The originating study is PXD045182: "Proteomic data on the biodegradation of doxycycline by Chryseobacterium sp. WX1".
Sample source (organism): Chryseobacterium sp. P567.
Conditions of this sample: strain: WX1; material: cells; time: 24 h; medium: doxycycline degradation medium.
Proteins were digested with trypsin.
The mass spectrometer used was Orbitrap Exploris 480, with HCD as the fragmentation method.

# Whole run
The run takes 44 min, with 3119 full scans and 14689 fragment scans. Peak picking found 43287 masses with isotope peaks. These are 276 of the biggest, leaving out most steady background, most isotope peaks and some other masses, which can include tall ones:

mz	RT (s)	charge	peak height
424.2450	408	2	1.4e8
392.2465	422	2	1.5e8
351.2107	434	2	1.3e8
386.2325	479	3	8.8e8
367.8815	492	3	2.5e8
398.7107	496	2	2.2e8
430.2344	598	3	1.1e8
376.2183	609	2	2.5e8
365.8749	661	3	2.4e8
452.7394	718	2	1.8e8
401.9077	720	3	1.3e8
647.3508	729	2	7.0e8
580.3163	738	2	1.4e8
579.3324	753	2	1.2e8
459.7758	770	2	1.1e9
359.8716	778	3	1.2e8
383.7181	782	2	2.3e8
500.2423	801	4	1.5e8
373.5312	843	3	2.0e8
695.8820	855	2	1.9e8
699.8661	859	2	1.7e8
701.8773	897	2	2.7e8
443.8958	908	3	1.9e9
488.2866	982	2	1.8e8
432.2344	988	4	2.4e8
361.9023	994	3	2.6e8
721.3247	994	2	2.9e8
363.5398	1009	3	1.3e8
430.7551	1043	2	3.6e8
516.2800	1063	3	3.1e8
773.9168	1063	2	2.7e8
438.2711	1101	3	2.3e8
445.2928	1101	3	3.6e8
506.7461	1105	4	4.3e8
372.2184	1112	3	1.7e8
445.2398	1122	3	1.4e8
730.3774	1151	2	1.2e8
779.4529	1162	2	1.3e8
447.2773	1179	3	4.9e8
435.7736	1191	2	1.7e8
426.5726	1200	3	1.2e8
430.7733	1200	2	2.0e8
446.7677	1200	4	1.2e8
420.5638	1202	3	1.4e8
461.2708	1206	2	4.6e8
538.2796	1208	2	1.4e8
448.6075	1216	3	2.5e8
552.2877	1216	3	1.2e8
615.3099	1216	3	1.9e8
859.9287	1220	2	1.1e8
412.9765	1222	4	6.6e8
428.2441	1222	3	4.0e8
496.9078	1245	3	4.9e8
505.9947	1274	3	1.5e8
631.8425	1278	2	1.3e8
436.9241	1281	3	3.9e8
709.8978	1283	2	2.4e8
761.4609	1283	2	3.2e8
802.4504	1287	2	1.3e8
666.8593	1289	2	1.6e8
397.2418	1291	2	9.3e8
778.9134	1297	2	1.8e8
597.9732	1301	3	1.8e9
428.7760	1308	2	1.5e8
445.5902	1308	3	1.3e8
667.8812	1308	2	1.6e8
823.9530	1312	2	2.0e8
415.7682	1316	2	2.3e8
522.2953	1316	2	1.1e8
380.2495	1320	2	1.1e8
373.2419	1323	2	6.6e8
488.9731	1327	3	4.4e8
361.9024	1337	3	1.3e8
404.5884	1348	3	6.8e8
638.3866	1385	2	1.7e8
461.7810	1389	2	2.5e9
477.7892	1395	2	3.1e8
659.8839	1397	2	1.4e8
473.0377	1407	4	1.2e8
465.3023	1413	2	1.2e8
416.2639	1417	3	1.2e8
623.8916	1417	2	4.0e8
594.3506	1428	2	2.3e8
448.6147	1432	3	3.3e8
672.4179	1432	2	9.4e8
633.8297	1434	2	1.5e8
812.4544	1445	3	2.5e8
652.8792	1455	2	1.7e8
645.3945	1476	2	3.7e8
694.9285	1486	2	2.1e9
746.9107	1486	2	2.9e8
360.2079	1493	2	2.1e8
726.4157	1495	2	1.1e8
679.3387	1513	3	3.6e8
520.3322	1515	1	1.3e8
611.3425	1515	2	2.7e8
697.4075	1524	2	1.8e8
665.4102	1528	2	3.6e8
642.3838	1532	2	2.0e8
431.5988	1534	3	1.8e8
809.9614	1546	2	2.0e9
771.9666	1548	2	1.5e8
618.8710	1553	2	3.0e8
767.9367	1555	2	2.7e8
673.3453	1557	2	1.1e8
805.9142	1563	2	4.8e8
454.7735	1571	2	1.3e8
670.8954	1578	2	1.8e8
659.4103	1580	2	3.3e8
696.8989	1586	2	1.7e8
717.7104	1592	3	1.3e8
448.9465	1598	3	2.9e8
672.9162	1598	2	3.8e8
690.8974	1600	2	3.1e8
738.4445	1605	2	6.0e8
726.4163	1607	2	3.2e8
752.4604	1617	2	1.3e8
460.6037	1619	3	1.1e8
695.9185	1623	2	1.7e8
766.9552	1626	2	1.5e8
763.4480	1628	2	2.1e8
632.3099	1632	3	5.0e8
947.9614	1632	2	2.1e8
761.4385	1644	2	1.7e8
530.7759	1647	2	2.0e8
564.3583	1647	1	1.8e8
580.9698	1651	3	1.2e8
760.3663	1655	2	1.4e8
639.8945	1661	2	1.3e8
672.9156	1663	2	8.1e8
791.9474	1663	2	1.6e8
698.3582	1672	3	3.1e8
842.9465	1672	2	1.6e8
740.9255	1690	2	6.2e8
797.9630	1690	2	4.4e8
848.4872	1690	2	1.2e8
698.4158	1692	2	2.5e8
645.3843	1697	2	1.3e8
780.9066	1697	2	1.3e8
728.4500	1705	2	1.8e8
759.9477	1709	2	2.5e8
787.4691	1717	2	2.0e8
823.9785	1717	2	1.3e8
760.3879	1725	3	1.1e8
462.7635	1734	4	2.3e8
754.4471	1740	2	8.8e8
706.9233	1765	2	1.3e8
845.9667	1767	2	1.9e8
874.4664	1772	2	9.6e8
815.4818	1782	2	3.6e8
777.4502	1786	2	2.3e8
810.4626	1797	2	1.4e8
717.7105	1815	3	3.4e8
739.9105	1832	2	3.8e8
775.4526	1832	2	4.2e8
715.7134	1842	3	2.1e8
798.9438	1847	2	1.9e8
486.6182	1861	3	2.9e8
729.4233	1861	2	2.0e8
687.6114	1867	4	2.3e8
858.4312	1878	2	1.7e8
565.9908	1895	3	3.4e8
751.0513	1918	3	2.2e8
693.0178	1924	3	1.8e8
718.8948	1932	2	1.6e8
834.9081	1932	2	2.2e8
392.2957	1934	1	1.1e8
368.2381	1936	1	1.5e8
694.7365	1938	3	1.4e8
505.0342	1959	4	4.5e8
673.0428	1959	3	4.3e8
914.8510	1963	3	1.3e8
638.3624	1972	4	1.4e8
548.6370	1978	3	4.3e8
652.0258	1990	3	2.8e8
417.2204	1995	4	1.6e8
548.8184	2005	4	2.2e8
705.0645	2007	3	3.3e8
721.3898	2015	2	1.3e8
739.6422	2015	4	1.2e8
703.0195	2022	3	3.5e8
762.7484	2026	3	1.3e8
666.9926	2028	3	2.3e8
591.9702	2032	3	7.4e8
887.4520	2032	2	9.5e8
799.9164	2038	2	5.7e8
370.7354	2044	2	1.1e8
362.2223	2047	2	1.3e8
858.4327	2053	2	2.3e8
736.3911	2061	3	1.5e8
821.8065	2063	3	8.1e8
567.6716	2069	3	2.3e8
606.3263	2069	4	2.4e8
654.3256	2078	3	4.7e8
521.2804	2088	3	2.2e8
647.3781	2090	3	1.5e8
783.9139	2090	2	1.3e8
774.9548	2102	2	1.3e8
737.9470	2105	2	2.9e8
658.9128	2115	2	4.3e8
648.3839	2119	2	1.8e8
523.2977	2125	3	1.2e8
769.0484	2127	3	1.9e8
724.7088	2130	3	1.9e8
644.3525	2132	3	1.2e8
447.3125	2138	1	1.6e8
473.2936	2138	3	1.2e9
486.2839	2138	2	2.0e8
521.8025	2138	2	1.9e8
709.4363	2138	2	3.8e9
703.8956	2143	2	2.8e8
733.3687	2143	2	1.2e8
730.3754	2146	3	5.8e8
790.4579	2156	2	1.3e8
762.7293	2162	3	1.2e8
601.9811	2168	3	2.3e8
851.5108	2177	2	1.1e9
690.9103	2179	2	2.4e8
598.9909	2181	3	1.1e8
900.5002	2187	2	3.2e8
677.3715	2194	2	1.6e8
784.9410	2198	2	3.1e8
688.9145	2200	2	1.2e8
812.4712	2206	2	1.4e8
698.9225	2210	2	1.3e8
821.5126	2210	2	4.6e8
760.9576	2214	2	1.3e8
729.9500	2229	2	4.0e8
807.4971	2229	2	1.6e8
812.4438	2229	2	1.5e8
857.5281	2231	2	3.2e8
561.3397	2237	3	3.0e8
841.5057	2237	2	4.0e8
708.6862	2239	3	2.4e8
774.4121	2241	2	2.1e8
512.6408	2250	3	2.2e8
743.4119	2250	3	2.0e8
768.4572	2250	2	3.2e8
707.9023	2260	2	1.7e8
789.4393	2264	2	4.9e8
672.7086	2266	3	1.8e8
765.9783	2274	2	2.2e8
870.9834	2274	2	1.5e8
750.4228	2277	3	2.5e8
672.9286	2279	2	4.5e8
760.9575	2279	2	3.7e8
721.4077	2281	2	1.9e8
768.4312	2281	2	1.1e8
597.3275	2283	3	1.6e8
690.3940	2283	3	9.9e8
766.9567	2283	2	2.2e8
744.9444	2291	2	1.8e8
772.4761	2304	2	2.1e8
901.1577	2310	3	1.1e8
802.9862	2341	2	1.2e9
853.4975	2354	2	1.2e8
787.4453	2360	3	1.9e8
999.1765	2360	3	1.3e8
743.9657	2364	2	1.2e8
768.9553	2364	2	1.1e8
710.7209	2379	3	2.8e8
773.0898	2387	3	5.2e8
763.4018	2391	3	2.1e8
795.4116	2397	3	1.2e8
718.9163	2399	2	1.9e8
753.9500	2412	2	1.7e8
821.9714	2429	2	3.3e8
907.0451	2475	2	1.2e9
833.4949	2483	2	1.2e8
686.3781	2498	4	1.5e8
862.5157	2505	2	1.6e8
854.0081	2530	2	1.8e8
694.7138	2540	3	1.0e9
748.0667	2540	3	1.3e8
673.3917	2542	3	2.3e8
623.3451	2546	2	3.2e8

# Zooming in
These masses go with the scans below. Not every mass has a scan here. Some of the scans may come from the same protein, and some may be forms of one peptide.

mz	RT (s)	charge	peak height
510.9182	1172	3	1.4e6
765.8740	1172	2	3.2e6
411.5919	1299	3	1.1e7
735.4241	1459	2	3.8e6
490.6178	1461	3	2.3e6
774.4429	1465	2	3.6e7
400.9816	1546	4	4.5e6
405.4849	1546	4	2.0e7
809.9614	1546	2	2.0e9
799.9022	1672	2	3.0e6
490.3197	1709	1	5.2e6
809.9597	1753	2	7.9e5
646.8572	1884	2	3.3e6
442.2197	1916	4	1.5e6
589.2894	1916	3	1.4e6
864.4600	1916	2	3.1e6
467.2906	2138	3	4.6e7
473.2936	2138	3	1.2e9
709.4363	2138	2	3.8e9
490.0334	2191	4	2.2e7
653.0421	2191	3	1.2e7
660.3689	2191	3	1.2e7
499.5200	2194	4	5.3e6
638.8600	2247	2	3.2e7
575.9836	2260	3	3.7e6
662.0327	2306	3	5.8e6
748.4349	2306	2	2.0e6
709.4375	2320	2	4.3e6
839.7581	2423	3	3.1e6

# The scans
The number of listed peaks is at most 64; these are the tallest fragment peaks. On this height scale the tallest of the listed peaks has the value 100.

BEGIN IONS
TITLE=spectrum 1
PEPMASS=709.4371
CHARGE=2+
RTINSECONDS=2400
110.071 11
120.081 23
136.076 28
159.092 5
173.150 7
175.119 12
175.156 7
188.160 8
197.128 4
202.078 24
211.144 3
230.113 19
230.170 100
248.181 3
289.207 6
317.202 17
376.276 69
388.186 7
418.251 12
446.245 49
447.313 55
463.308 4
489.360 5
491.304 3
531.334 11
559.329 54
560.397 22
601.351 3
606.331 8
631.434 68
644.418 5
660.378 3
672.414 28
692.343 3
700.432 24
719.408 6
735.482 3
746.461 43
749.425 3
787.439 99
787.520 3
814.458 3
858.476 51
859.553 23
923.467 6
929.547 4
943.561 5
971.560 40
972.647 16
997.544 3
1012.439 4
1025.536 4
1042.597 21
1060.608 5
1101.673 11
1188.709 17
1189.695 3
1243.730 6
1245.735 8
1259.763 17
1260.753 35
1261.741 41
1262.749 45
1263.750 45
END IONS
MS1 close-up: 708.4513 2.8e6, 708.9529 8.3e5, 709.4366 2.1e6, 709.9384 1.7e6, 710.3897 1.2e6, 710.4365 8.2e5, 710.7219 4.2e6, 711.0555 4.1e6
Proposed sequence: [TMT6plex]-SELIDAIAK[TMT6plex]
Reliability: 99%
Other candidates: none in contention
From: HU family DNA-binding protein (EG352_10755, A0A1Z3W477, Chryseobacterium indologenes)
Marked peaks:
tag ion: 230.170
a1: 289.207
b1: 317.202
y1: 376.276
a2: 418.251
b2: 446.245
y2: 447.313
a3: 531.334
b3: 559.329
y3: 560.397
y4: 631.434
a4: 644.418
b4: 672.414
p-H2O++: 700.432
y5: 746.461
b5: 787.439
b6: 858.476
y6: 859.553
a7: 943.561
b7: 971.560
b8: 1042.597
y8: 1101.673

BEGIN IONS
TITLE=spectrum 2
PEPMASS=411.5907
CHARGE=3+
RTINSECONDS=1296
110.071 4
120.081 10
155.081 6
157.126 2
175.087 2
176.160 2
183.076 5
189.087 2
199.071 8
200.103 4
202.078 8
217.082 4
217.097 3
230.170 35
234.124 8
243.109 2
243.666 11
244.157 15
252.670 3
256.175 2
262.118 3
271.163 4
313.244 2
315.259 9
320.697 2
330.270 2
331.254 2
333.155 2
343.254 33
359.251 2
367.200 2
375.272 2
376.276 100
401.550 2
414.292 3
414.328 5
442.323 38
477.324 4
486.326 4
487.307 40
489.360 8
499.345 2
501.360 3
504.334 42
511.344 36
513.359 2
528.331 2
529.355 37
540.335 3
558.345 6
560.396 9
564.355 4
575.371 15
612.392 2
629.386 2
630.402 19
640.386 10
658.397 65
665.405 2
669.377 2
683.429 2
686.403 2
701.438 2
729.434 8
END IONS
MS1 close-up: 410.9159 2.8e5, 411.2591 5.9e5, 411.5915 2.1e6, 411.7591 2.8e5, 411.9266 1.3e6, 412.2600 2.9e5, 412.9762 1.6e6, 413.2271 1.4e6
Proposed sequence: [TMT6plex]-LVSEAQK[TMT6plex]
Reliability: 85%
Other candidates: none of these (prob. 15%)
From: a variant or close relative of Ribosomal protein uS12 methylthiotransferase RimO (rimO, A0A0N1KS22, Chryseobacterium indologenes)
Marked peaks:
internal SE-CO: 189.087
internal SE-H2O: 199.071
internal AQ: 200.103
internal SE: 217.082
tag ion: 230.170
y2-NH3++: 244.157
y2++: 252.670
a1: 315.259
b1: 343.254
y1-NH3: 359.251
y1: 376.276
a2: 414.328
b2: 442.323
y2-H2O: 486.326
y2-NH3: 487.307
a3: 501.360
y2: 504.334
b3-H2O: 511.344
b3: 529.355
y3-NH3: 558.345
y3: 575.371
a4: 630.402
b4-H2O: 640.386
b4: 658.397
y4-H2O: 686.403
a5: 701.438
b5: 729.434

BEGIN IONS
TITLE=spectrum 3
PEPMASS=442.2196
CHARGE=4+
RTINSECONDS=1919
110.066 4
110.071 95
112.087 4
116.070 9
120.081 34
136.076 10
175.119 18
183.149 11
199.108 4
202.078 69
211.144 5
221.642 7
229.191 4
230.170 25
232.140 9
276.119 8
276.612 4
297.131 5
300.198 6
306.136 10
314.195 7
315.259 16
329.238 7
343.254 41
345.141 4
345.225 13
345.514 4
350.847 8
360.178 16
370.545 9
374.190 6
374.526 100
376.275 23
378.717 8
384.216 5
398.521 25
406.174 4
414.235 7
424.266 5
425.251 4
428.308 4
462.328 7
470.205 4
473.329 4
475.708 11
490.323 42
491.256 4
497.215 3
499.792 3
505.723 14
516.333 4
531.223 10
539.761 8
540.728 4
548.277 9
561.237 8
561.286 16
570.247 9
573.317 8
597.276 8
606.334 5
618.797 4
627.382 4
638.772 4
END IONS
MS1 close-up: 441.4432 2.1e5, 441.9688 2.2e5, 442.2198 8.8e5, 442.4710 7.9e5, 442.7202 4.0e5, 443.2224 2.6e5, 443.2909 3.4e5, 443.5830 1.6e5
Proposed sequence: [TMT6plex]-IFHEAVNDMPLGR plus a calcium ion in place of two protons (+37.947 Da), site not determined
Reliability: 90%
Other candidates: none in contention
From: Thioredoxin peroxidase (EG352_01650, A0A1Z3VZB8, Chryseobacterium indologenes)
Marked peaks:
imm H: 110.071
imm R-NH3: 112.087
imm F: 120.081
y1: 175.119
internal PL-CO: 183.149
internal PL: 211.144
y4++: 221.642
tag ion: 230.170
y2: 232.140
b3++: 314.195
a1: 315.259
b1: 343.254
y3: 345.225
b4++: 378.717
b5++: 414.235
y4-H2O: 424.266
y4-NH3: 425.251
a2: 462.328
y8++: 470.205
b2: 490.323
y9-NH3++: 497.215
y9++: 505.723
y10-H2O++: 561.237
y10++: 570.247
y5: 573.317
b8++: 597.276
b3: 627.382
y11++: 638.772

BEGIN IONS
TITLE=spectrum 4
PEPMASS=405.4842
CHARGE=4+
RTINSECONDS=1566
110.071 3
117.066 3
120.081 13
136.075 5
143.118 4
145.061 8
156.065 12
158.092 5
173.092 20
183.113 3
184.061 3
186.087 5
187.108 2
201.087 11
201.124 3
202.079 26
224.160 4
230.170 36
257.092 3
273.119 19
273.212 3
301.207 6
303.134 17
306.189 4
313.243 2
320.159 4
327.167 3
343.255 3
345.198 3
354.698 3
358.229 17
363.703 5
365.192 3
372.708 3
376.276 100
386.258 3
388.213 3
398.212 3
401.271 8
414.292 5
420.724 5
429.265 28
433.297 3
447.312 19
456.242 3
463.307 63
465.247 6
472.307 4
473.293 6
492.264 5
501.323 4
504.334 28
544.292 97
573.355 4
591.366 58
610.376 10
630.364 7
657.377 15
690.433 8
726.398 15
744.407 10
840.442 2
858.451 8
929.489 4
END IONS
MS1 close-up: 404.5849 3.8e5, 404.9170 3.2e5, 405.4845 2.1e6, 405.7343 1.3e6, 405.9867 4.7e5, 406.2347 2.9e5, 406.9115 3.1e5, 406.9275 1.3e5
Proposed sequence: [TMT6plex]-AGADLSNAVSGAK[TMT6plex]
Reliability: 99%
Other candidates: none in contention
From: HU family DNA-binding protein (EG352_10755, A0A1Z3W477, Chryseobacterium indologenes)
Marked peaks:
internal SG-CO: 117.066
internal SG: 145.061
internal NA-CO: 158.092
internal LS-H2O: 183.113
internal NA: 186.087
internal VS: 187.108
internal LS: 201.124
y2++: 224.160
tag ion: 230.170
internal SNA: 273.119
a1: 273.212
b1: 301.207
b2: 358.229
y1: 376.276
a3: 401.271
b3: 429.265
y2: 447.312
y3: 504.334
b4: 544.292
y4-H2O: 573.355
y4: 591.366
b5: 657.377
y5: 690.433
b6-H2O: 726.398
b6: 744.407
b7-H2O: 840.442
b7: 858.451
b8: 929.489

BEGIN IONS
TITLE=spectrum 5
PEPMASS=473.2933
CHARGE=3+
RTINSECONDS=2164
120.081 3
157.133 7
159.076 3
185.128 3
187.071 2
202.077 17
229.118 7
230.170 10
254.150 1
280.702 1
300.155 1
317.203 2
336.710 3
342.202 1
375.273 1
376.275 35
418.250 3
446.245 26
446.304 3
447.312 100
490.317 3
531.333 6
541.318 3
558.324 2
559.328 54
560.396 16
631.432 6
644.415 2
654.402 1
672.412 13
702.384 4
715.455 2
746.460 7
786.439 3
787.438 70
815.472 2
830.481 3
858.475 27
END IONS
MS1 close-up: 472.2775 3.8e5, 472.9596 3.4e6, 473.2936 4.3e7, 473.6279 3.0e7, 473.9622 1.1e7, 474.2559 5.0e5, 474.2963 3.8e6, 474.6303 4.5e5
The same neutral mass as scan 1, in a different charge state, but 4 min earlier. Shared peaks include scan 1's b4, b5, b6, y1, y2, y3, y4 and y5.
Proposed sequence: [TMT6plex]-SELIDAIAK[TMT6plex]
Reliability: 99%
Other candidates: none in contention
From: HU family DNA-binding protein (EG352_10755, A0A1Z3W477, Chryseobacterium indologenes)
Marked peaks:
internal AI-CO: 157.133
internal DA-CO: 159.076
internal AI: 185.128
internal DA: 187.071
internal ID: 229.118
tag ion: 230.170
y3++: 280.702
internal IDA: 300.155
b1: 317.203
internal LID: 342.202
y1: 376.275
a2: 418.250
b2: 446.245
y2: 447.312
a3: 531.333
b3-H2O: 541.318
b3: 559.328
y3: 560.396
y4: 631.432
a4: 644.415
b4-H2O: 654.402
b4: 672.412
y5: 746.460
b5: 787.438
a6: 830.481
b6: 858.475

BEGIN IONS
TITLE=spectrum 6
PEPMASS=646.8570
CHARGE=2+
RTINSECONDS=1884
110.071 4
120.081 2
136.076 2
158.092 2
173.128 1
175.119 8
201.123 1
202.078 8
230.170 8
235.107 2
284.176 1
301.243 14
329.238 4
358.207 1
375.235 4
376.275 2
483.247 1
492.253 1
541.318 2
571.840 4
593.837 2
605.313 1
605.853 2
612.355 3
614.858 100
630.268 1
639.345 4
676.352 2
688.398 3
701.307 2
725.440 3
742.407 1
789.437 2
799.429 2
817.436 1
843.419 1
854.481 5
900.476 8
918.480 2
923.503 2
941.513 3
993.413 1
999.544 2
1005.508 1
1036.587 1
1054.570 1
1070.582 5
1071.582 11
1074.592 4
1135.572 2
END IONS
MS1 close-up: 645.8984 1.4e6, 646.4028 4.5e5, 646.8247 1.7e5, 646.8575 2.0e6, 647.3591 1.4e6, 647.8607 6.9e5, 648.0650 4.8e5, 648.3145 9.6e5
Proposed sequence: [TMT6plex]-VM[Oxidation]EALESIR
Reliability: 99%
Other candidates: none in contention
From: NifU family protein (AOB46_17675, A0A0N1KRZ3, Chryseobacterium indologenes)
Marked peaks:
y1-NH3: 158.092
y1: 175.119
tag ion: 230.170
a1: 301.243
b1: 329.238
y3-NH3: 358.207
y3: 375.235
b3-CH4SO: 541.318
b3: 605.313
b4-CH4SO: 612.355
p-CH4SO++: 614.858
b4: 676.352
y6: 688.398
b5-CH4SO: 725.440
b5: 789.437
y7-H2O: 799.429
y7: 817.436
b6-CH4SO: 854.481
b6-H2O: 900.476
b6: 918.480
b7-CH4SO: 941.513
b7: 1005.508

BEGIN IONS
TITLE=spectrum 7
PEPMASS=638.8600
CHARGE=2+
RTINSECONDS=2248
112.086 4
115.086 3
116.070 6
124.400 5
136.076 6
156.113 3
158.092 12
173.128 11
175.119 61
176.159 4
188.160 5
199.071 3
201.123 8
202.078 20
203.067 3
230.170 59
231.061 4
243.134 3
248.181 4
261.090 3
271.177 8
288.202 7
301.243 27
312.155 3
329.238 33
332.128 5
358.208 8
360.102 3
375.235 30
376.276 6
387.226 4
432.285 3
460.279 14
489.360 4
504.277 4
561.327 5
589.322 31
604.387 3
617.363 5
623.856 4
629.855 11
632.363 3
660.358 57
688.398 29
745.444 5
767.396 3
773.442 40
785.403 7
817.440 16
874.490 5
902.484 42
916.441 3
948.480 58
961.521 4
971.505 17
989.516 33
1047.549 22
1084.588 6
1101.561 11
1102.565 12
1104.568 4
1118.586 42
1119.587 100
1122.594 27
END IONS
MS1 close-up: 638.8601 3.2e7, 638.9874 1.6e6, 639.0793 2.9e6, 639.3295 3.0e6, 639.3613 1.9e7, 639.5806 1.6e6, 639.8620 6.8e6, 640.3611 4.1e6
Relative to scan 6, the neutral mass is about 15.99 Da lighter. Shared peaks include scan 6's b1, y1, y3, y6 and y7. Moved by the same mass: scan 6's b3 to 589.322, b4 to 660.358, b5 to 773.442, b6 to 902.484, b7 to 989.516.
Proposed sequence: [TMT6plex]-VMEALESIR
Reliability: 99%
Other candidates: none in contention
From: NifU family protein (AOB46_17675, A0A0N1KRZ3, Chryseobacterium indologenes)
Marked peaks:
imm R-NH3: 112.086
y1-NH3: 158.092
internal SI-CO: 173.128
y1: 175.119
internal SI: 201.123
tag ion: 230.170
internal LE: 243.134
internal ME: 261.090
y2-NH3: 271.177
y2: 288.202
a1: 301.243
b1: 329.238
internal MEA: 332.128
y3-NH3: 358.208
y3: 375.235
a2: 432.285
b2: 460.279
y4: 504.277
a3: 561.327
b3: 589.322
y5: 617.363
p-H2O++: 629.855
a4: 632.363
b4: 660.358
y6: 688.398
a5: 745.444
b5: 773.442
y7: 817.440
a6: 874.490
b6: 902.484
y8: 948.480
a7: 961.521
b7-H2O: 971.505
b7: 989.516
b8-H2O: 1084.588

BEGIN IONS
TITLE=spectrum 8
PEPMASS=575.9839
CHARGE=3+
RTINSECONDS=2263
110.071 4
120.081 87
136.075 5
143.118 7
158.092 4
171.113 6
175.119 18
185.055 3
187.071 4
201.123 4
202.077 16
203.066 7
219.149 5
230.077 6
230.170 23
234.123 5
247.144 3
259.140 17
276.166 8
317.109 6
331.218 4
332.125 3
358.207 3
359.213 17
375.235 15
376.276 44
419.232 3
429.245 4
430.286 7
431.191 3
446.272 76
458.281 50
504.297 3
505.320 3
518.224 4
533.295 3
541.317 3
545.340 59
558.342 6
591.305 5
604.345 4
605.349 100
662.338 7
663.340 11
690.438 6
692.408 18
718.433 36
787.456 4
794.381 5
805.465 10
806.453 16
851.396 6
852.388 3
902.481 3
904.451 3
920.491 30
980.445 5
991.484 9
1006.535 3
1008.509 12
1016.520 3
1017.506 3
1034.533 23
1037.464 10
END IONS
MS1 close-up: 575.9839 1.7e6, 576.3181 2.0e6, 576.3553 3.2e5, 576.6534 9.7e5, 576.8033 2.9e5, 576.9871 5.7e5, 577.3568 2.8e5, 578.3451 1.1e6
Proposed sequence: [TMT6plex]-EVFISDNFVAVTR
Reliability: 99%
Other candidates: none in contention
From: NifU family protein (EU348_05985, A0A411DK67, Chryseobacterium indologenes)
Marked peaks:
imm F: 120.081
internal VA-CO: 143.118
y1-NH3: 158.092
internal VA: 171.113
y1: 175.119
internal SD-H2O: 185.055
internal IS: 201.123
internal SD: 203.066
internal VF-CO: 219.149
internal DN: 230.077
tag ion: 230.170
internal VF: 247.144
y2-NH3: 259.140
y2: 276.166
internal SDN: 317.109
a1: 331.218
y3-NH3: 358.207
b1: 359.213
y3: 375.235
y4-NH3: 429.245
a2: 430.286
y4: 446.272
b2: 458.281
y5: 545.340
b3: 605.349
a4: 690.438
y6: 692.408
b4: 718.433
b5-H2O: 787.456
b5: 805.465
y7: 806.453
b6-H2O: 902.481
y8-NH3: 904.451
b6: 920.491
y9-NH3: 991.484
a7: 1006.535
y9: 1008.509
b7-H2O: 1016.520
b7-NH3: 1017.506
b7: 1034.533

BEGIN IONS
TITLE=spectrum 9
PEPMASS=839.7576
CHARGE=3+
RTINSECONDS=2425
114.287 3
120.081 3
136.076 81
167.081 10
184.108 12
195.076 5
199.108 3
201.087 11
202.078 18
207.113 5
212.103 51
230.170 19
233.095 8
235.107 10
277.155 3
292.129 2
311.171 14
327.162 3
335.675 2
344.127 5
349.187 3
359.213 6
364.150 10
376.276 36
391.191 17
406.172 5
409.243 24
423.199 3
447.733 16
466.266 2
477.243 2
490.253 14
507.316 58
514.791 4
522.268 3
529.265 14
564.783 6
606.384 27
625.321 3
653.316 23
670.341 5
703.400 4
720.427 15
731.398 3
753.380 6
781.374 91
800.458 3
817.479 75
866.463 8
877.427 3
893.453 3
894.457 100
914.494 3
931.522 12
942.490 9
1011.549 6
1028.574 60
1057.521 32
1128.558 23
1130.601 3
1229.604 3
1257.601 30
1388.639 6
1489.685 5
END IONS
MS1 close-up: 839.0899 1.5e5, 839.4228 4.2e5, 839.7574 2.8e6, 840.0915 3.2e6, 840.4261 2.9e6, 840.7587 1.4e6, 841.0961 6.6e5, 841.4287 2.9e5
Proposed sequence: [TMT6plex]-EMYQIYAEMTPNPNVMK[TMT6plex]
Reliability: 99%
Other candidates: none in contention
From: NifU family protein (EU348_05985, A0A411DK67, Chryseobacterium indologenes)
Marked peaks:
imm Y: 136.076
internal PN-CO: 184.108
internal TP: 199.108
internal AE: 201.087
internal YA-CO: 207.113
internal PN: 212.103
tag ion: 230.170
internal MT: 233.095
internal YA: 235.107
internal IY: 277.155
internal YQ: 292.129
internal PNV: 311.171
b1: 359.213
internal YAE: 364.150
y1: 376.276
y5++: 409.243
internal PNPN: 423.199
y6++: 466.266
b2: 490.253
y2: 507.316
y7++: 514.791
internal PNPNV: 522.268
y3: 606.384
a3: 625.321
b3: 653.316
y4-NH3: 703.400
y4: 720.427
a4: 753.380
b4: 781.374
y5-NH3: 800.458
y5: 817.479
a5: 866.463
b5-NH3: 877.427
b5: 894.457
y6-NH3: 914.494
y6: 931.522
y7-NH3: 1011.549
y7: 1028.574
b6: 1057.521
b7: 1128.558
a8: 1229.604
b8: 1257.601
b9: 1388.639
b10: 1489.685

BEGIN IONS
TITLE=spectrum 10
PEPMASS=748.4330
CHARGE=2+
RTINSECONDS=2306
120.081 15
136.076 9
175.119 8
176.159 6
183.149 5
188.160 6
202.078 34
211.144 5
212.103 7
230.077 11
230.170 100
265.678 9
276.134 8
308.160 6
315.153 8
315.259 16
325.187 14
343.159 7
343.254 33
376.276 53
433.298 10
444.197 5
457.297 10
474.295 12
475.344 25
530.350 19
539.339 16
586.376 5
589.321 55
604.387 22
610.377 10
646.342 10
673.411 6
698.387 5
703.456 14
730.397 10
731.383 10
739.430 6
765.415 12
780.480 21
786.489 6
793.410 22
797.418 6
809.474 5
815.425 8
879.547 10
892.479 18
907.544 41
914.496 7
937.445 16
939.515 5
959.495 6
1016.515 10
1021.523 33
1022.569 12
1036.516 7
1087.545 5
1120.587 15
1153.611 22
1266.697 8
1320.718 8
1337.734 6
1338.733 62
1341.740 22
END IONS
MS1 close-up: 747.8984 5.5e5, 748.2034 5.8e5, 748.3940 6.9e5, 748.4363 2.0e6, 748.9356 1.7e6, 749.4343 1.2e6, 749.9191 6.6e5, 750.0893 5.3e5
Proposed sequence: [TMT6plex]-LMDGFVEVK[TMT6plex]
Reliability: 99%
Other candidates: none in contention
From: NifU family protein (EU348_05985, A0A411DK67, Chryseobacterium indologenes)
Marked peaks:
imm F: 120.081
tag ion: 230.170
a1: 315.259
b1: 343.254
y1: 376.276
b2: 474.295
y2: 475.344
y3-H2O: 586.376
b3: 589.321
y3: 604.387
b4: 646.342
y4: 703.456
p-H2O++: 739.430
a5: 765.415
b5: 793.410
b6: 892.479
y6: 907.544
b7: 1021.523
y7: 1022.569
b8: 1120.587
y8: 1153.611

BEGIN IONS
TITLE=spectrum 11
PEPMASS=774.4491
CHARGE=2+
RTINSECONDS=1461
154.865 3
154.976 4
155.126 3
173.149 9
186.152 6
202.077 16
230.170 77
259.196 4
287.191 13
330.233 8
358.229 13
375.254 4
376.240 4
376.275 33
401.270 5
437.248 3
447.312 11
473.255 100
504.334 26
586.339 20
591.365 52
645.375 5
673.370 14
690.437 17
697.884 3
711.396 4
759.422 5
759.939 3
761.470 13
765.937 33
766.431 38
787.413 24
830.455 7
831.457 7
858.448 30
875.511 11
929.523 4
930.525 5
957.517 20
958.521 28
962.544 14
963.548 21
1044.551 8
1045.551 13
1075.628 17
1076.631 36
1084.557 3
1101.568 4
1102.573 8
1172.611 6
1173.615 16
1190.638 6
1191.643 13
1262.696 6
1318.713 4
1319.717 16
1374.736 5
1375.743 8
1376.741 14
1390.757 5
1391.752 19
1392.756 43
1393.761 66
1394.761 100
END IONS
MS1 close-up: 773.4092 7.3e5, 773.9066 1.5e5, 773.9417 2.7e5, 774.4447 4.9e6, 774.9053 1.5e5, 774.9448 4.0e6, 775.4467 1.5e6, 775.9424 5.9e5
Against scan 4, the neutral mass is about 71.02 Da lighter. The peaks in common include that scan's y1, y2, y3, y4 and y5. Moved by the same mass: that scan's b5 to 586.339 (b4 here), b6 to 673.370 (b5 here), b7 to 787.413 (b6 here), b8 to 858.448 (b7 here).
Proposed sequence: [TMT6plex]-GADLSNAVSGAK[TMT6plex]
Reliability: 90%
Other candidates: none in contention
From: HU family DNA-binding protein (EG352_10755, A0A1Z3W477, Chryseobacterium indologenes)
Marked peaks:
tag ion: 230.170
a1: 259.196
b1: 287.191
a2: 330.233
b2: 358.229
y1: 376.275
y2: 447.312
b3: 473.255
y3: 504.334
b4: 586.339
y4: 591.365
a5: 645.375
b5: 673.370
y5: 690.437
a6: 759.422
y6: 761.470
b6: 787.413
a7: 830.455
a7 isotope: 831.457
b7: 858.448
y7: 875.511
a8: 929.523
b8: 957.517
y8: 962.544
b9: 1044.551
y9: 1075.628
b10: 1101.568
b11: 1172.611

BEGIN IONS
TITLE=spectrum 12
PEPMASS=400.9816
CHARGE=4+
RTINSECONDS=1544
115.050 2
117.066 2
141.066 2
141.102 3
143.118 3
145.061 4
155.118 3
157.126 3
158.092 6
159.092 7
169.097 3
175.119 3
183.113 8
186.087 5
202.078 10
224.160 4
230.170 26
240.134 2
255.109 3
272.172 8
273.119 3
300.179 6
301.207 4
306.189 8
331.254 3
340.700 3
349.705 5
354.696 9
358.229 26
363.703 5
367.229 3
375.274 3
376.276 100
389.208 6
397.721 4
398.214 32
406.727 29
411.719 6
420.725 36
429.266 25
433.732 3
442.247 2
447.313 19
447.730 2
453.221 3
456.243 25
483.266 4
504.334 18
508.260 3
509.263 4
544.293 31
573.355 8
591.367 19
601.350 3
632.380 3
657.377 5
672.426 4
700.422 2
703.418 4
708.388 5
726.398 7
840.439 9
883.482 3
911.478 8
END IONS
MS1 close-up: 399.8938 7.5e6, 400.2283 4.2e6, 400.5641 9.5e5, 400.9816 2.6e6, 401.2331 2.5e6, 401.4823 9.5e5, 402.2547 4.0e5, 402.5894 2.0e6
Relative to scan 4, the neutral mass is about 18.01 Da lighter. Shared peaks include that scan's b3, b4, b5, y1, y2, y2++, y3 and y4. Shifted by that mass: that scan's b6 to 726.398, b7 to 840.439, b8 to 911.478.
Proposed sequence: [TMT6plex]-AGADLS[Dehydrated]NAVSGAK[TMT6plex]
Reliability: 90%
Other candidates: none in contention
From: HU family DNA-binding protein (EG352_10755, A0A1Z3W477, Chryseobacterium indologenes)
Marked peaks:
internal SG-CO: 117.066
internal SG: 145.061
internal LS[Dehydrated]-CO: 155.118
internal NA-CO: 158.092
internal LS[Dehydrated]: 183.113
internal NA: 186.087
y2++: 224.160
tag ion: 230.170
internal S[Dehydrated]NA: 255.109
b1: 301.207
b2: 358.229
y1: 376.276
b3: 429.266
y2: 447.313
y3: 504.334
b4: 544.293
y4-H2O: 573.355
y4: 591.367
b5: 657.377
y5-H2O: 672.426
b6-H2O: 708.388
b6: 726.398
b7: 840.439
a8: 883.482
b8: 911.478

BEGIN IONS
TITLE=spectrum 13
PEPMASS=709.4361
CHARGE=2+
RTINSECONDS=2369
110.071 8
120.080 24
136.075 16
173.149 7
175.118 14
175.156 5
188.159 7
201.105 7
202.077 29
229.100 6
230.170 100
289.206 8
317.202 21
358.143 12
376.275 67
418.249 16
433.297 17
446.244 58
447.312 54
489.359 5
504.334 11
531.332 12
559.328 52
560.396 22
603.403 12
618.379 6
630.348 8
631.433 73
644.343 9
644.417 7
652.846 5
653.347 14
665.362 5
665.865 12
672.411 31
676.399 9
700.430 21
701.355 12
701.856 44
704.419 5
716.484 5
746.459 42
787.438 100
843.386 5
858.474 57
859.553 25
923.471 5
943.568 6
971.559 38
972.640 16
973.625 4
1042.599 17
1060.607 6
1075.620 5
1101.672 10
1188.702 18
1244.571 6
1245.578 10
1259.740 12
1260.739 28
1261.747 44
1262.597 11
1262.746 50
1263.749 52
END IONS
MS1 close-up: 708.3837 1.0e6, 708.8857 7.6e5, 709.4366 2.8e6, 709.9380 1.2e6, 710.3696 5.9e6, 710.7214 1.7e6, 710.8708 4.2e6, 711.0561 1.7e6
Same neutral mass as scan 5, in a different charge state, but 3 min later. Shared peaks include that scan's b4, b5, b6, y1, y2, y3, y4 and y5.
Proposed sequence: [TMT6plex]-SELIDAIAK[TMT6plex]
Reliability: 99%
Other candidates: none in contention
From: HU family DNA-binding protein (EG352_10755, A0A1Z3W477, Chryseobacterium indologenes)
Marked peaks:
tag ion: 230.170
a1: 289.206
b1: 317.202
y1: 376.275
a2: 418.249
b2: 446.244
y2: 447.312
a3: 531.332
b3: 559.328
y3: 560.396
y4: 631.433
a4: 644.417
b4: 672.411
p-H2O++: 700.430
y5: 746.459
b5: 787.438
b6: 858.474
a7: 943.568
b7: 971.559
b8: 1042.599
y8: 1101.672

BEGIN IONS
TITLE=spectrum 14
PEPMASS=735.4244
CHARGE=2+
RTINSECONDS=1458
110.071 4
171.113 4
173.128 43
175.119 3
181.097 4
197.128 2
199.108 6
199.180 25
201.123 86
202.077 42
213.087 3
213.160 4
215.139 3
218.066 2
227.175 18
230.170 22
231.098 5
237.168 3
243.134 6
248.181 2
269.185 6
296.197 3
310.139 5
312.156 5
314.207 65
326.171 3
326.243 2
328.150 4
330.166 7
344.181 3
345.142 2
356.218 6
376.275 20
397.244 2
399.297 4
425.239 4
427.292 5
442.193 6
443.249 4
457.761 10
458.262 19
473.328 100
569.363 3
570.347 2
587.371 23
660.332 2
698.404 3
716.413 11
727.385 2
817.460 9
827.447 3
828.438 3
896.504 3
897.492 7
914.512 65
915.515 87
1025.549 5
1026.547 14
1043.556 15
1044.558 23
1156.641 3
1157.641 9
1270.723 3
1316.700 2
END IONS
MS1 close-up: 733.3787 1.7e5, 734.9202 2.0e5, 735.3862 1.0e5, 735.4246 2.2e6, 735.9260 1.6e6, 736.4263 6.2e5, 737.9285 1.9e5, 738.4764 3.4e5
Proposed sequence: TVLIEPTENPK[TMT6plex]
Reliability: 99%
Other candidates: none in contention
From: NifU family protein (EU348_05985, A0A411DK67, Chryseobacterium indologenes)
Marked peaks:
internal PT-CO: 171.113
a2: 173.128
internal PT-H2O: 181.097
internal PT: 199.108
internal LI-CO: 199.180
b2: 201.123
internal TE-H2O: 213.087
internal VL: 213.160
internal IE-CO: 215.139
internal LI: 227.175
tag ion: 230.170
internal TE: 231.098
internal IE: 243.134
b3-H2O: 296.197
internal EPT-H2O: 310.139
b3: 314.207
internal VLI: 326.243
internal EPT: 328.150
internal TEN: 345.142
internal LIE: 356.218
y1: 376.275
a4: 399.297
b4: 427.292
internal PTEN: 442.193
y6++: 457.761
y2: 473.328
y3-H2O: 569.363
y3-NH3: 570.347
y3: 587.371
y4-H2O: 698.404
y4: 716.413
y5: 817.460
y6-H2O: 896.504
y6-NH3: 897.492
y6: 914.512
y7-H2O: 1025.549
y7: 1043.556
y8: 1156.641

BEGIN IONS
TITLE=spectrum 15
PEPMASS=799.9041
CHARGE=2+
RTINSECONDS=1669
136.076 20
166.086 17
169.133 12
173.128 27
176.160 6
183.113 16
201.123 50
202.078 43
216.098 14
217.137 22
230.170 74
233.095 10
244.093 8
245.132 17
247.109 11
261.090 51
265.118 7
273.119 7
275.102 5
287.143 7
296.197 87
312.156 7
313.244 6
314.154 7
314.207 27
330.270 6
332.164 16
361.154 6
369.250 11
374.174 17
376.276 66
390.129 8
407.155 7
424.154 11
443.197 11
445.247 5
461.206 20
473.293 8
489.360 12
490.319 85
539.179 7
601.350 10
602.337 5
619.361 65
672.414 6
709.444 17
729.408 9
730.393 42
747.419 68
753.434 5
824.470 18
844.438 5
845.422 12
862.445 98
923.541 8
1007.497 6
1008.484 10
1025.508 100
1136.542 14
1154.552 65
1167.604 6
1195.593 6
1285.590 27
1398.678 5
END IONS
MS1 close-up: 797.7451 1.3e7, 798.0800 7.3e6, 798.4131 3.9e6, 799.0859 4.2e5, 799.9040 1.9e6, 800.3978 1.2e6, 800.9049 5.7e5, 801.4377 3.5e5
Proposed sequence: ISLMEYDQENK[TMT6plex]
Reliability: 90%
Other candidates: none in contention
From: NifU family protein (EU348_05985, A0A411DK67, Chryseobacterium indologenes)
Marked peaks:
imm Y: 136.076
a2: 173.128
b2-H2O: 183.113
b2: 201.123
internal DQ-CO: 216.098
internal LM-CO: 217.137
tag ion: 230.170
internal ME-CO: 233.095
internal DQ: 244.093
internal LM: 245.132
internal ME: 261.090
b3-H2O: 296.197
internal SLM-H2O: 314.154
b3: 314.207
internal SLM: 332.164
internal LME: 374.174
y1: 376.276
internal YDQ: 407.155
internal MEY: 424.154
b4: 445.247
internal SLME: 461.206
y2-NH3: 473.293
y2: 490.319
internal MEYD: 539.179
y3-H2O: 601.350
y3-NH3: 602.337
y3: 619.361
y4-H2O: 729.408
y4-NH3: 730.393
y4: 747.419
y5-H2O: 844.438
y5-NH3: 845.422
y5: 862.445
y6-H2O: 1007.497
y6-NH3: 1008.484
y6: 1025.508
y7-H2O: 1136.542
y7: 1154.552
y8: 1285.590
y9: 1398.678

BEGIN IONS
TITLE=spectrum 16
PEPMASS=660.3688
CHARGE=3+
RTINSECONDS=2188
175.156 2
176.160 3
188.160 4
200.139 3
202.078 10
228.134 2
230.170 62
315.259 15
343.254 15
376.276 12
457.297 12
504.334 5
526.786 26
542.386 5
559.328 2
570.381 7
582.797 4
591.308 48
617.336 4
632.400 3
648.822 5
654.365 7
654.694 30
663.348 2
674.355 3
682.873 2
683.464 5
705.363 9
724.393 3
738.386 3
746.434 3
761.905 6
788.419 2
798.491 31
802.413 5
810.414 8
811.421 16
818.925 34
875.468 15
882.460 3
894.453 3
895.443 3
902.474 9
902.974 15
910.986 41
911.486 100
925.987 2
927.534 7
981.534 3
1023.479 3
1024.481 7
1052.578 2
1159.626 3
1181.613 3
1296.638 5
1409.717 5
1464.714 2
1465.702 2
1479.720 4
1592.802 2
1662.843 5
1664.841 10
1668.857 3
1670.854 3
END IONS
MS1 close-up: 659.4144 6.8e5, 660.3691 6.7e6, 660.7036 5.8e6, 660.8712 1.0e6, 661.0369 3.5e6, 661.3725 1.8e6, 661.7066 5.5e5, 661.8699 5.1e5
Proposed sequence: unknown

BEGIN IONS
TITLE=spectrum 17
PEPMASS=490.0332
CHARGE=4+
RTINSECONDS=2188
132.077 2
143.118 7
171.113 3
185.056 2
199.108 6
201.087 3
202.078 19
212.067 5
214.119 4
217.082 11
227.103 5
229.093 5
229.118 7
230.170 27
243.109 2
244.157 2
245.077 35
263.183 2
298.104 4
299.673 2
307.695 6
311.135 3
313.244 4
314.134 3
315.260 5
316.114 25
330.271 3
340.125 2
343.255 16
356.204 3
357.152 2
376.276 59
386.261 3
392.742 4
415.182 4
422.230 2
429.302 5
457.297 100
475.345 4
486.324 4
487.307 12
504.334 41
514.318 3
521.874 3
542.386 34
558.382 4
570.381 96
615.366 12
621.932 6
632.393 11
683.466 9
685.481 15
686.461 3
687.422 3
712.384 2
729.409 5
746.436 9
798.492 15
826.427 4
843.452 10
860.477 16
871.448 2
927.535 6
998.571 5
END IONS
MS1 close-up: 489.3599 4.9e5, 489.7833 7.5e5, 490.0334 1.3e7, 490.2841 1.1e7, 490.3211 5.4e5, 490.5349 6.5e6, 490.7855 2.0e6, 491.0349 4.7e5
Proposed sequence: [TMT6plex]-INILDEAVNNQQK[TMT6plex]
Reliability: 99%
Other candidates: none in contention
From: Thioredoxin peroxidase (EG352_01650, A0A1Z3VZB8, Chryseobacterium indologenes)
Marked peaks:
internal AV-CO: 143.118
internal AV: 171.113
internal EA: 201.087
internal VN: 214.119
internal DE-CO: 217.082
internal NN: 229.093
internal LD: 229.118
tag ion: 230.170
internal NQ: 243.109
y2-NH3++: 244.157
internal DE: 245.077
internal DEA-H2O: 298.104
a1: 315.260
internal DEA: 316.114
b1: 343.255
internal NNQ: 357.152
y1: 376.276
internal DEAV: 415.182
y5-NH3++: 422.230
a2: 429.302
b2: 457.297
y2-H2O: 486.324
y2-NH3: 487.307
y2: 504.334
a3: 542.386
b3: 570.381
y3-NH3: 615.366
y3: 632.393
b4: 683.466
y4-NH3: 729.409
y4: 746.436
b5: 798.492
y5-NH3: 843.452
y5: 860.477
b6: 927.535
b7: 998.571

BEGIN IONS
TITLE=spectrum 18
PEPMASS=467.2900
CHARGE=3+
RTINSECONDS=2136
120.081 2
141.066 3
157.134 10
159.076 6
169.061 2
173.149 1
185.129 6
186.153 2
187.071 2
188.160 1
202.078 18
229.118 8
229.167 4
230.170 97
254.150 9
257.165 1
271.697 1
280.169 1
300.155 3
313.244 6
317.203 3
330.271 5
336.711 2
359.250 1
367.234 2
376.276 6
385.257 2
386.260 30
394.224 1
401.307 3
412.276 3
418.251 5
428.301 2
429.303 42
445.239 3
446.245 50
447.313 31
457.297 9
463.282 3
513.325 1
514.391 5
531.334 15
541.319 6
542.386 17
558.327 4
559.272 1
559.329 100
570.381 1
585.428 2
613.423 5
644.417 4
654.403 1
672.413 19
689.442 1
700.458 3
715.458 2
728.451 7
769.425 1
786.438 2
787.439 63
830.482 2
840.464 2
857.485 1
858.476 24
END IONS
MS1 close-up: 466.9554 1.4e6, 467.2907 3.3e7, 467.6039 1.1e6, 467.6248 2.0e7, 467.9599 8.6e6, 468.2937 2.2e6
Proposed sequence: unidentified

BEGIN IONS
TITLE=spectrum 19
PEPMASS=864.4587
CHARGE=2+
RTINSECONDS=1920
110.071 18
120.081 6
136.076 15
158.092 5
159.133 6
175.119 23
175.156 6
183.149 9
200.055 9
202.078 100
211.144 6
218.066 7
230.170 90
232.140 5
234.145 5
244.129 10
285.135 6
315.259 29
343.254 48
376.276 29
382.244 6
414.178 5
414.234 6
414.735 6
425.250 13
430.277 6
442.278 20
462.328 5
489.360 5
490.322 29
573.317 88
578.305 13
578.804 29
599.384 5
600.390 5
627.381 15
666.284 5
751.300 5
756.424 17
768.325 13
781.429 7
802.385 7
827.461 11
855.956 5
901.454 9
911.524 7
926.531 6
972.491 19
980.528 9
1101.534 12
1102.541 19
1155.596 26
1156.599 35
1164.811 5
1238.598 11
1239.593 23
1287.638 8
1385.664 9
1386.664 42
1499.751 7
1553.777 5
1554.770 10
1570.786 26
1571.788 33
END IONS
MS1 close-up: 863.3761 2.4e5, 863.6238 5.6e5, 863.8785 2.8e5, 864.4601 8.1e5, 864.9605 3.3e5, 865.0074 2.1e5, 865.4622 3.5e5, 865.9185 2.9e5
Relative to scan 3, this peptide measures about 37.95 Da lighter. Shared peaks include that scan's b1, b2, b3, y1, y2 and y5. Moved by the same mass, divided by the ion's charge: scan 3's b8++ to 578.305.
Proposed sequence: [TMT6plex]-IFHEAVNDMPLGR
Reliability: 99%
Other candidates: none in contention
From: Thioredoxin peroxidase (EG352_01650, A0A1Z3VZB8, Chryseobacterium indologenes)
Marked peaks:
imm H: 110.071
imm F: 120.081
y1-NH3: 158.092
y1: 175.119
internal PL-CO: 183.149
internal PL: 211.144
tag ion: 230.170
y2: 232.140
internal FH: 285.135
a1: 315.259
b1: 343.254
internal FHE: 414.178
y4-NH3: 425.250
y4: 442.278
a2: 462.328
b2: 490.322
y5: 573.317
b8++: 578.305
a3: 599.384
b3: 627.381
b4: 756.424
y7: 802.385
b5: 827.461
y8: 901.454
b6: 926.531
y9: 972.491
y10: 1101.534
b8: 1155.596
b8 isotope: 1156.599
y11: 1238.598
y12: 1385.664

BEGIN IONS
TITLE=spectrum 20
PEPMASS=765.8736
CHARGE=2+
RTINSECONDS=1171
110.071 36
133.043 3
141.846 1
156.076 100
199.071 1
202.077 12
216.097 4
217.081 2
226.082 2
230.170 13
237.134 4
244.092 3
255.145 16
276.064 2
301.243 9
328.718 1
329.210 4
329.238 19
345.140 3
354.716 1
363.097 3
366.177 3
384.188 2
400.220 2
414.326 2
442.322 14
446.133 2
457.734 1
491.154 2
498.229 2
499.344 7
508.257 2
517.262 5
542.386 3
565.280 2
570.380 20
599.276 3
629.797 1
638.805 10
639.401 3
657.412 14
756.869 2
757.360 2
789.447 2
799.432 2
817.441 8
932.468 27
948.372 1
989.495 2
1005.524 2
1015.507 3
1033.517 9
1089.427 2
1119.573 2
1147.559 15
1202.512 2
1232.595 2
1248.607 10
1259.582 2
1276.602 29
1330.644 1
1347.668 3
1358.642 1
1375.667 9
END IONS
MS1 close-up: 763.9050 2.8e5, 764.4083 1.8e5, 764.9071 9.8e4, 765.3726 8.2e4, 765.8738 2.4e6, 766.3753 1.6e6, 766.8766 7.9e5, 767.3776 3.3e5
Proposed sequence: [TMT6plex]-VIGASC[Carbamidomethyl]DTNEVH
Reliability: 99%
Other candidates: none in contention
From: Thioredoxin peroxidase (EG352_01650, A0A1Z3VZB8, Chryseobacterium indologenes)
Marked peaks:
imm H: 110.071
imm C(cam): 133.043
y1: 156.076
internal DT-H2O: 199.071
internal TN: 216.097
internal DT: 217.081
internal NE-H2O: 226.082
tag ion: 230.170
y2-H2O: 237.134
internal NE: 244.092
y2: 255.145
internal C[Carbamidomethyl]D: 276.064
a1: 301.243
b1: 329.238
internal TNE: 345.140
internal SC[Carbamidomethyl]D: 363.097
y3-H2O: 366.177
y3: 384.188
a2: 414.326
b2: 442.322
internal C[Carbamidomethyl]DTN: 491.154
y4: 498.229
b3: 499.344
a4: 542.386
b4: 570.380
y5: 599.276
b5-H2O: 639.401
b5: 657.412
p-H2O++: 756.869
p-NH3++: 757.360
a6: 789.447
b6-H2O: 799.432
b6: 817.441
b7: 932.468
a8: 1005.524
b8-H2O: 1015.507
b8: 1033.517
y10: 1089.427
b9: 1147.559
y11: 1202.512
a10: 1248.607
b10-NH3: 1259.582
b10: 1276.602
a11: 1347.668
b11-NH3: 1358.642
b11: 1375.667

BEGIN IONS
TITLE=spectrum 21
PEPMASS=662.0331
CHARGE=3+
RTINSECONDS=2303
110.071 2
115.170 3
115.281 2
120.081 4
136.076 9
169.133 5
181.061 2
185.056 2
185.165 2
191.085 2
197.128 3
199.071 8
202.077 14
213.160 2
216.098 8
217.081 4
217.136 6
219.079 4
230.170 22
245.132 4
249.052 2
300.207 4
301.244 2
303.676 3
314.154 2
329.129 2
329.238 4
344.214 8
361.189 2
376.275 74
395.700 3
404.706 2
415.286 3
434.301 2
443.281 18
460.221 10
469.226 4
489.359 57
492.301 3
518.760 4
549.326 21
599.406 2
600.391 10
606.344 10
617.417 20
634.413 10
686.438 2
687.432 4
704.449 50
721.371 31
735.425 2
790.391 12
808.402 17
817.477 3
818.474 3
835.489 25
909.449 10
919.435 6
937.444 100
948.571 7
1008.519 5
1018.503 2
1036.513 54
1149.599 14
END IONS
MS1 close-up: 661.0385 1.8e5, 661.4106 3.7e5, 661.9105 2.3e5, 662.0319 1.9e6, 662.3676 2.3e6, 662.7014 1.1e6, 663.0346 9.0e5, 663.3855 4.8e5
Proposed sequence: [TMT6plex]-NVYDSEVLMSQLK[TMT6plex]
Reliability: 99%
Other candidates: none in contention
From: Ribosomal protein uS12 methylthiotransferase RimO (rimO, A0A0N1KS22, Chryseobacterium indologenes)
Marked peaks:
imm Y: 136.076
internal VL-CO: 185.165
internal MS-CO: 191.085
internal SE-H2O: 199.071
internal VL: 213.160
internal SQ: 216.098
internal SE: 217.081
internal LM-CO: 217.136
internal MS: 219.079
tag ion: 230.170
internal LM: 245.132
b1: 344.214
y1: 376.275
a2: 415.286
b2: 443.281
internal LMSQ: 460.221
y2: 489.359
y3-H2O: 599.406
y3-NH3: 600.391
b3: 606.344
y3: 617.417
y4-H2O: 686.438
y4: 704.449
b4: 721.371
b5-H2O: 790.391
b5: 808.402
y5-H2O: 817.477
y5: 835.489
a6: 909.449
b6-H2O: 919.435
b6: 937.444
y6: 948.571
a7: 1008.519
b7-H2O: 1018.503
b7: 1036.513
b8: 1149.599

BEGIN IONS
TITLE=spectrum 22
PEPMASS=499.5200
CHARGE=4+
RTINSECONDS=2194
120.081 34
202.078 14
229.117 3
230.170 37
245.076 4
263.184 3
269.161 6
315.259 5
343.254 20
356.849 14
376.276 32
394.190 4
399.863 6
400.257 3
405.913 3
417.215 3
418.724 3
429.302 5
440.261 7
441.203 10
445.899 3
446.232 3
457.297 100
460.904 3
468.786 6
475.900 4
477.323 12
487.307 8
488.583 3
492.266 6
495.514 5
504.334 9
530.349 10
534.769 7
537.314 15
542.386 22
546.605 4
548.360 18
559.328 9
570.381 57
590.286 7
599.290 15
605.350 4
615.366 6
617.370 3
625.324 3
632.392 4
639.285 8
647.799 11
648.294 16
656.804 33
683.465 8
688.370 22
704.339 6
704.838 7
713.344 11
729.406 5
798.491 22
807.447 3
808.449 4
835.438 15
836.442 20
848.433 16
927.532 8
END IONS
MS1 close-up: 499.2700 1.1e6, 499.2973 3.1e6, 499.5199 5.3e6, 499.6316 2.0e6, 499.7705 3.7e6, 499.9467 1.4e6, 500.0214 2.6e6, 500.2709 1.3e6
Proposed sequence: no peptide assigned

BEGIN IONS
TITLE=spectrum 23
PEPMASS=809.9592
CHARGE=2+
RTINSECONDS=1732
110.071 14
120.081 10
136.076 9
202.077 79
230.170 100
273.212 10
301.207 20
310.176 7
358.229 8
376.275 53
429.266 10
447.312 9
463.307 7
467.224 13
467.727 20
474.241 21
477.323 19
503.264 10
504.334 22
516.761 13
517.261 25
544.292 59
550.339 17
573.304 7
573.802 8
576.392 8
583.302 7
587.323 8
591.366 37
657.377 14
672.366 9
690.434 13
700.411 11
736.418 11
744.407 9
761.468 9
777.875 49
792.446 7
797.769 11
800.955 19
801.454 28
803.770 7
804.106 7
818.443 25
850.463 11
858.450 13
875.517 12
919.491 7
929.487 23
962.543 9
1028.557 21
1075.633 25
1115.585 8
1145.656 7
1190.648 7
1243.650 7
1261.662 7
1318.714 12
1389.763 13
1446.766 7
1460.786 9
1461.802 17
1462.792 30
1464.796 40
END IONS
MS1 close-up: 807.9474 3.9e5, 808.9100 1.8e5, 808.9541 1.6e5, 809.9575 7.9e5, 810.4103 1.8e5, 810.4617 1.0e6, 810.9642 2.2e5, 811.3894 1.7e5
The same neutral mass as scan 4, in a different charge state, but 3 min later. Shared peaks include that scan's b6, b7, b8, y1, y2, y3, y4 and y5.
Proposed sequence: [TMT6plex]-AGADLSNAVSGAK[TMT6plex]
Reliability: 99%
Other candidates: none in contention
From: HU family DNA-binding protein (EG352_10755, A0A1Z3W477, Chryseobacterium indologenes)
Marked peaks:
tag ion: 230.170
a1: 273.212
b1: 301.207
b2: 358.229
y1: 376.275
b3: 429.266
y2: 447.312
y3: 504.334
b4: 544.292
y10-NH3++: 587.323
y4: 591.366
b5: 657.377
y5: 690.434
b6: 744.407
y6: 761.468
p-H2O++: 800.955
p-NH3++: 801.454
b7: 858.450
y7: 875.517
b8: 929.487
y8: 962.543
b9: 1028.557
y9: 1075.633
b10: 1115.585
y10: 1190.648
b12: 1243.650
y12: 1318.714

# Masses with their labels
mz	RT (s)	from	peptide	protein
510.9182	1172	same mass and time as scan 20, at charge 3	[TMT6plex]-VIGASC[Carbamidomethyl]DTNEVH	Thioredoxin peroxidase (A0A1Z3VZB8)
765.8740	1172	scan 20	[TMT6plex]-VIGASC[Carbamidomethyl]DTNEVH	Thioredoxin peroxidase (A0A1Z3VZB8)
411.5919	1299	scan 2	[TMT6plex]-LVSEAQK[TMT6plex]	a variant or close relative of rimO
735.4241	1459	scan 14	TVLIEPTENPK[TMT6plex]	NifU family protein (A0A411DK67)
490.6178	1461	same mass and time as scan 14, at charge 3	TVLIEPTENPK[TMT6plex]	NifU family protein (A0A411DK67)
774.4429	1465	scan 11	[TMT6plex]-GADLSNAVSGAK[TMT6plex]	HU family DNA-binding protein (A0A1Z3W477)
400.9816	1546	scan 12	[TMT6plex]-AGADLS[Dehydrated]NAVSGAK[TMT6plex]	HU family DNA-binding protein (A0A1Z3W477)
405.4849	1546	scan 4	[TMT6plex]-AGADLSNAVSGAK[TMT6plex]	HU family DNA-binding protein (A0A1Z3W477)
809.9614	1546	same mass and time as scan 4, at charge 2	[TMT6plex]-AGADLSNAVSGAK[TMT6plex]	HU family DNA-binding protein (A0A1Z3W477)
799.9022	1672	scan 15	ISLMEYDQENK[TMT6plex]	NifU family protein (A0A411DK67)
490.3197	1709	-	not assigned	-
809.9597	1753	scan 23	[TMT6plex]-AGADLSNAVSGAK[TMT6plex]	HU family DNA-binding protein (A0A1Z3W477)
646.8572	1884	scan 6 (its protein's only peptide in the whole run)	[TMT6plex]-VM[Oxidation]EALESIR	NifU family protein (A0A0N1KRZ3) (rests on one peptide)
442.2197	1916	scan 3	[TMT6plex]-IFHEAVNDMPLGR with a calcium ion in place of two protons (+37.947 Da); the site is not settled	Thioredoxin peroxidase (A0A1Z3VZB8)
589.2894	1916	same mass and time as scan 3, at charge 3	[TMT6plex]-IFHEAVNDMPLGR with a calcium ion in place of two protons (+37.947 Da) (unlocalised)	Thioredoxin peroxidase (A0A1Z3VZB8)
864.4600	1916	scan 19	[TMT6plex]-IFHEAVNDMPLGR	Thioredoxin peroxidase (A0A1Z3VZB8)
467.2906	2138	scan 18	not assigned	-
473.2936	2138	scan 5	[TMT6plex]-SELIDAIAK[TMT6plex]	HU family DNA-binding protein (A0A1Z3W477)
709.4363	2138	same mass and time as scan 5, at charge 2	[TMT6plex]-SELIDAIAK[TMT6plex]	HU family DNA-binding protein (A0A1Z3W477)
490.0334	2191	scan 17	[TMT6plex]-INILDEAVNNQQK[TMT6plex]	Thioredoxin peroxidase (A0A1Z3VZB8)
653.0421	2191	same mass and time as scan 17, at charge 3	[TMT6plex]-INILDEAVNNQQK[TMT6plex]	Thioredoxin peroxidase (A0A1Z3VZB8)
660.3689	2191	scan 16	not assigned	-
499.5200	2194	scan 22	not assigned	-
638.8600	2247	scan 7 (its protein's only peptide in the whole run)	[TMT6plex]-VMEALESIR	NifU family protein (A0A0N1KRZ3) (rests on one peptide)
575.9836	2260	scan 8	[TMT6plex]-EVFISDNFVAVTR	NifU family protein (A0A411DK67)
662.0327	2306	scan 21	[TMT6plex]-NVYDSEVLMSQLK[TMT6plex]	rimO
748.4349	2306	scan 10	[TMT6plex]-LMDGFVEVK[TMT6plex]	NifU family protein (A0A411DK67)
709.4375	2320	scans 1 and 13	[TMT6plex]-SELIDAIAK[TMT6plex]	HU family DNA-binding protein (A0A1Z3W477)
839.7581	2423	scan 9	[TMT6plex]-EMYQIYAEMTPNPNVMK[TMT6plex]	NifU family protein (A0A411DK67)

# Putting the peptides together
- Scans 1, 4, 5, 11, 12, 13 and 23: 3 peptides of HU family DNA-binding protein (EG352_10755, A0A1Z3W477, Chryseobacterium indologenes). These scans cover residues 4-12 and 82-94 of its 96 residues.
- Scans 2 and 21: 2 peptides of Ribosomal protein uS12 methylthiotransferase RimO (rimO, A0A0N1KS22, Chryseobacterium indologenes) or of its close relatives.
- Scans 3, 17, 19 and 20: 3 peptides of Thioredoxin peroxidase (EG352_01650, A0A1Z3VZB8, Chryseobacterium indologenes). These scans cover residues 25-37, 72-83 and 151-163 of its 210 residues.
- Scans 8, 9, 10, 14 and 15: 5 peptides of NifU family protein (EU348_05985, A0A411DK67, Chryseobacterium indologenes). These scans cover residues 3-13, 99-115, 122-130, 153-165 and 238-248 of its 292 residues.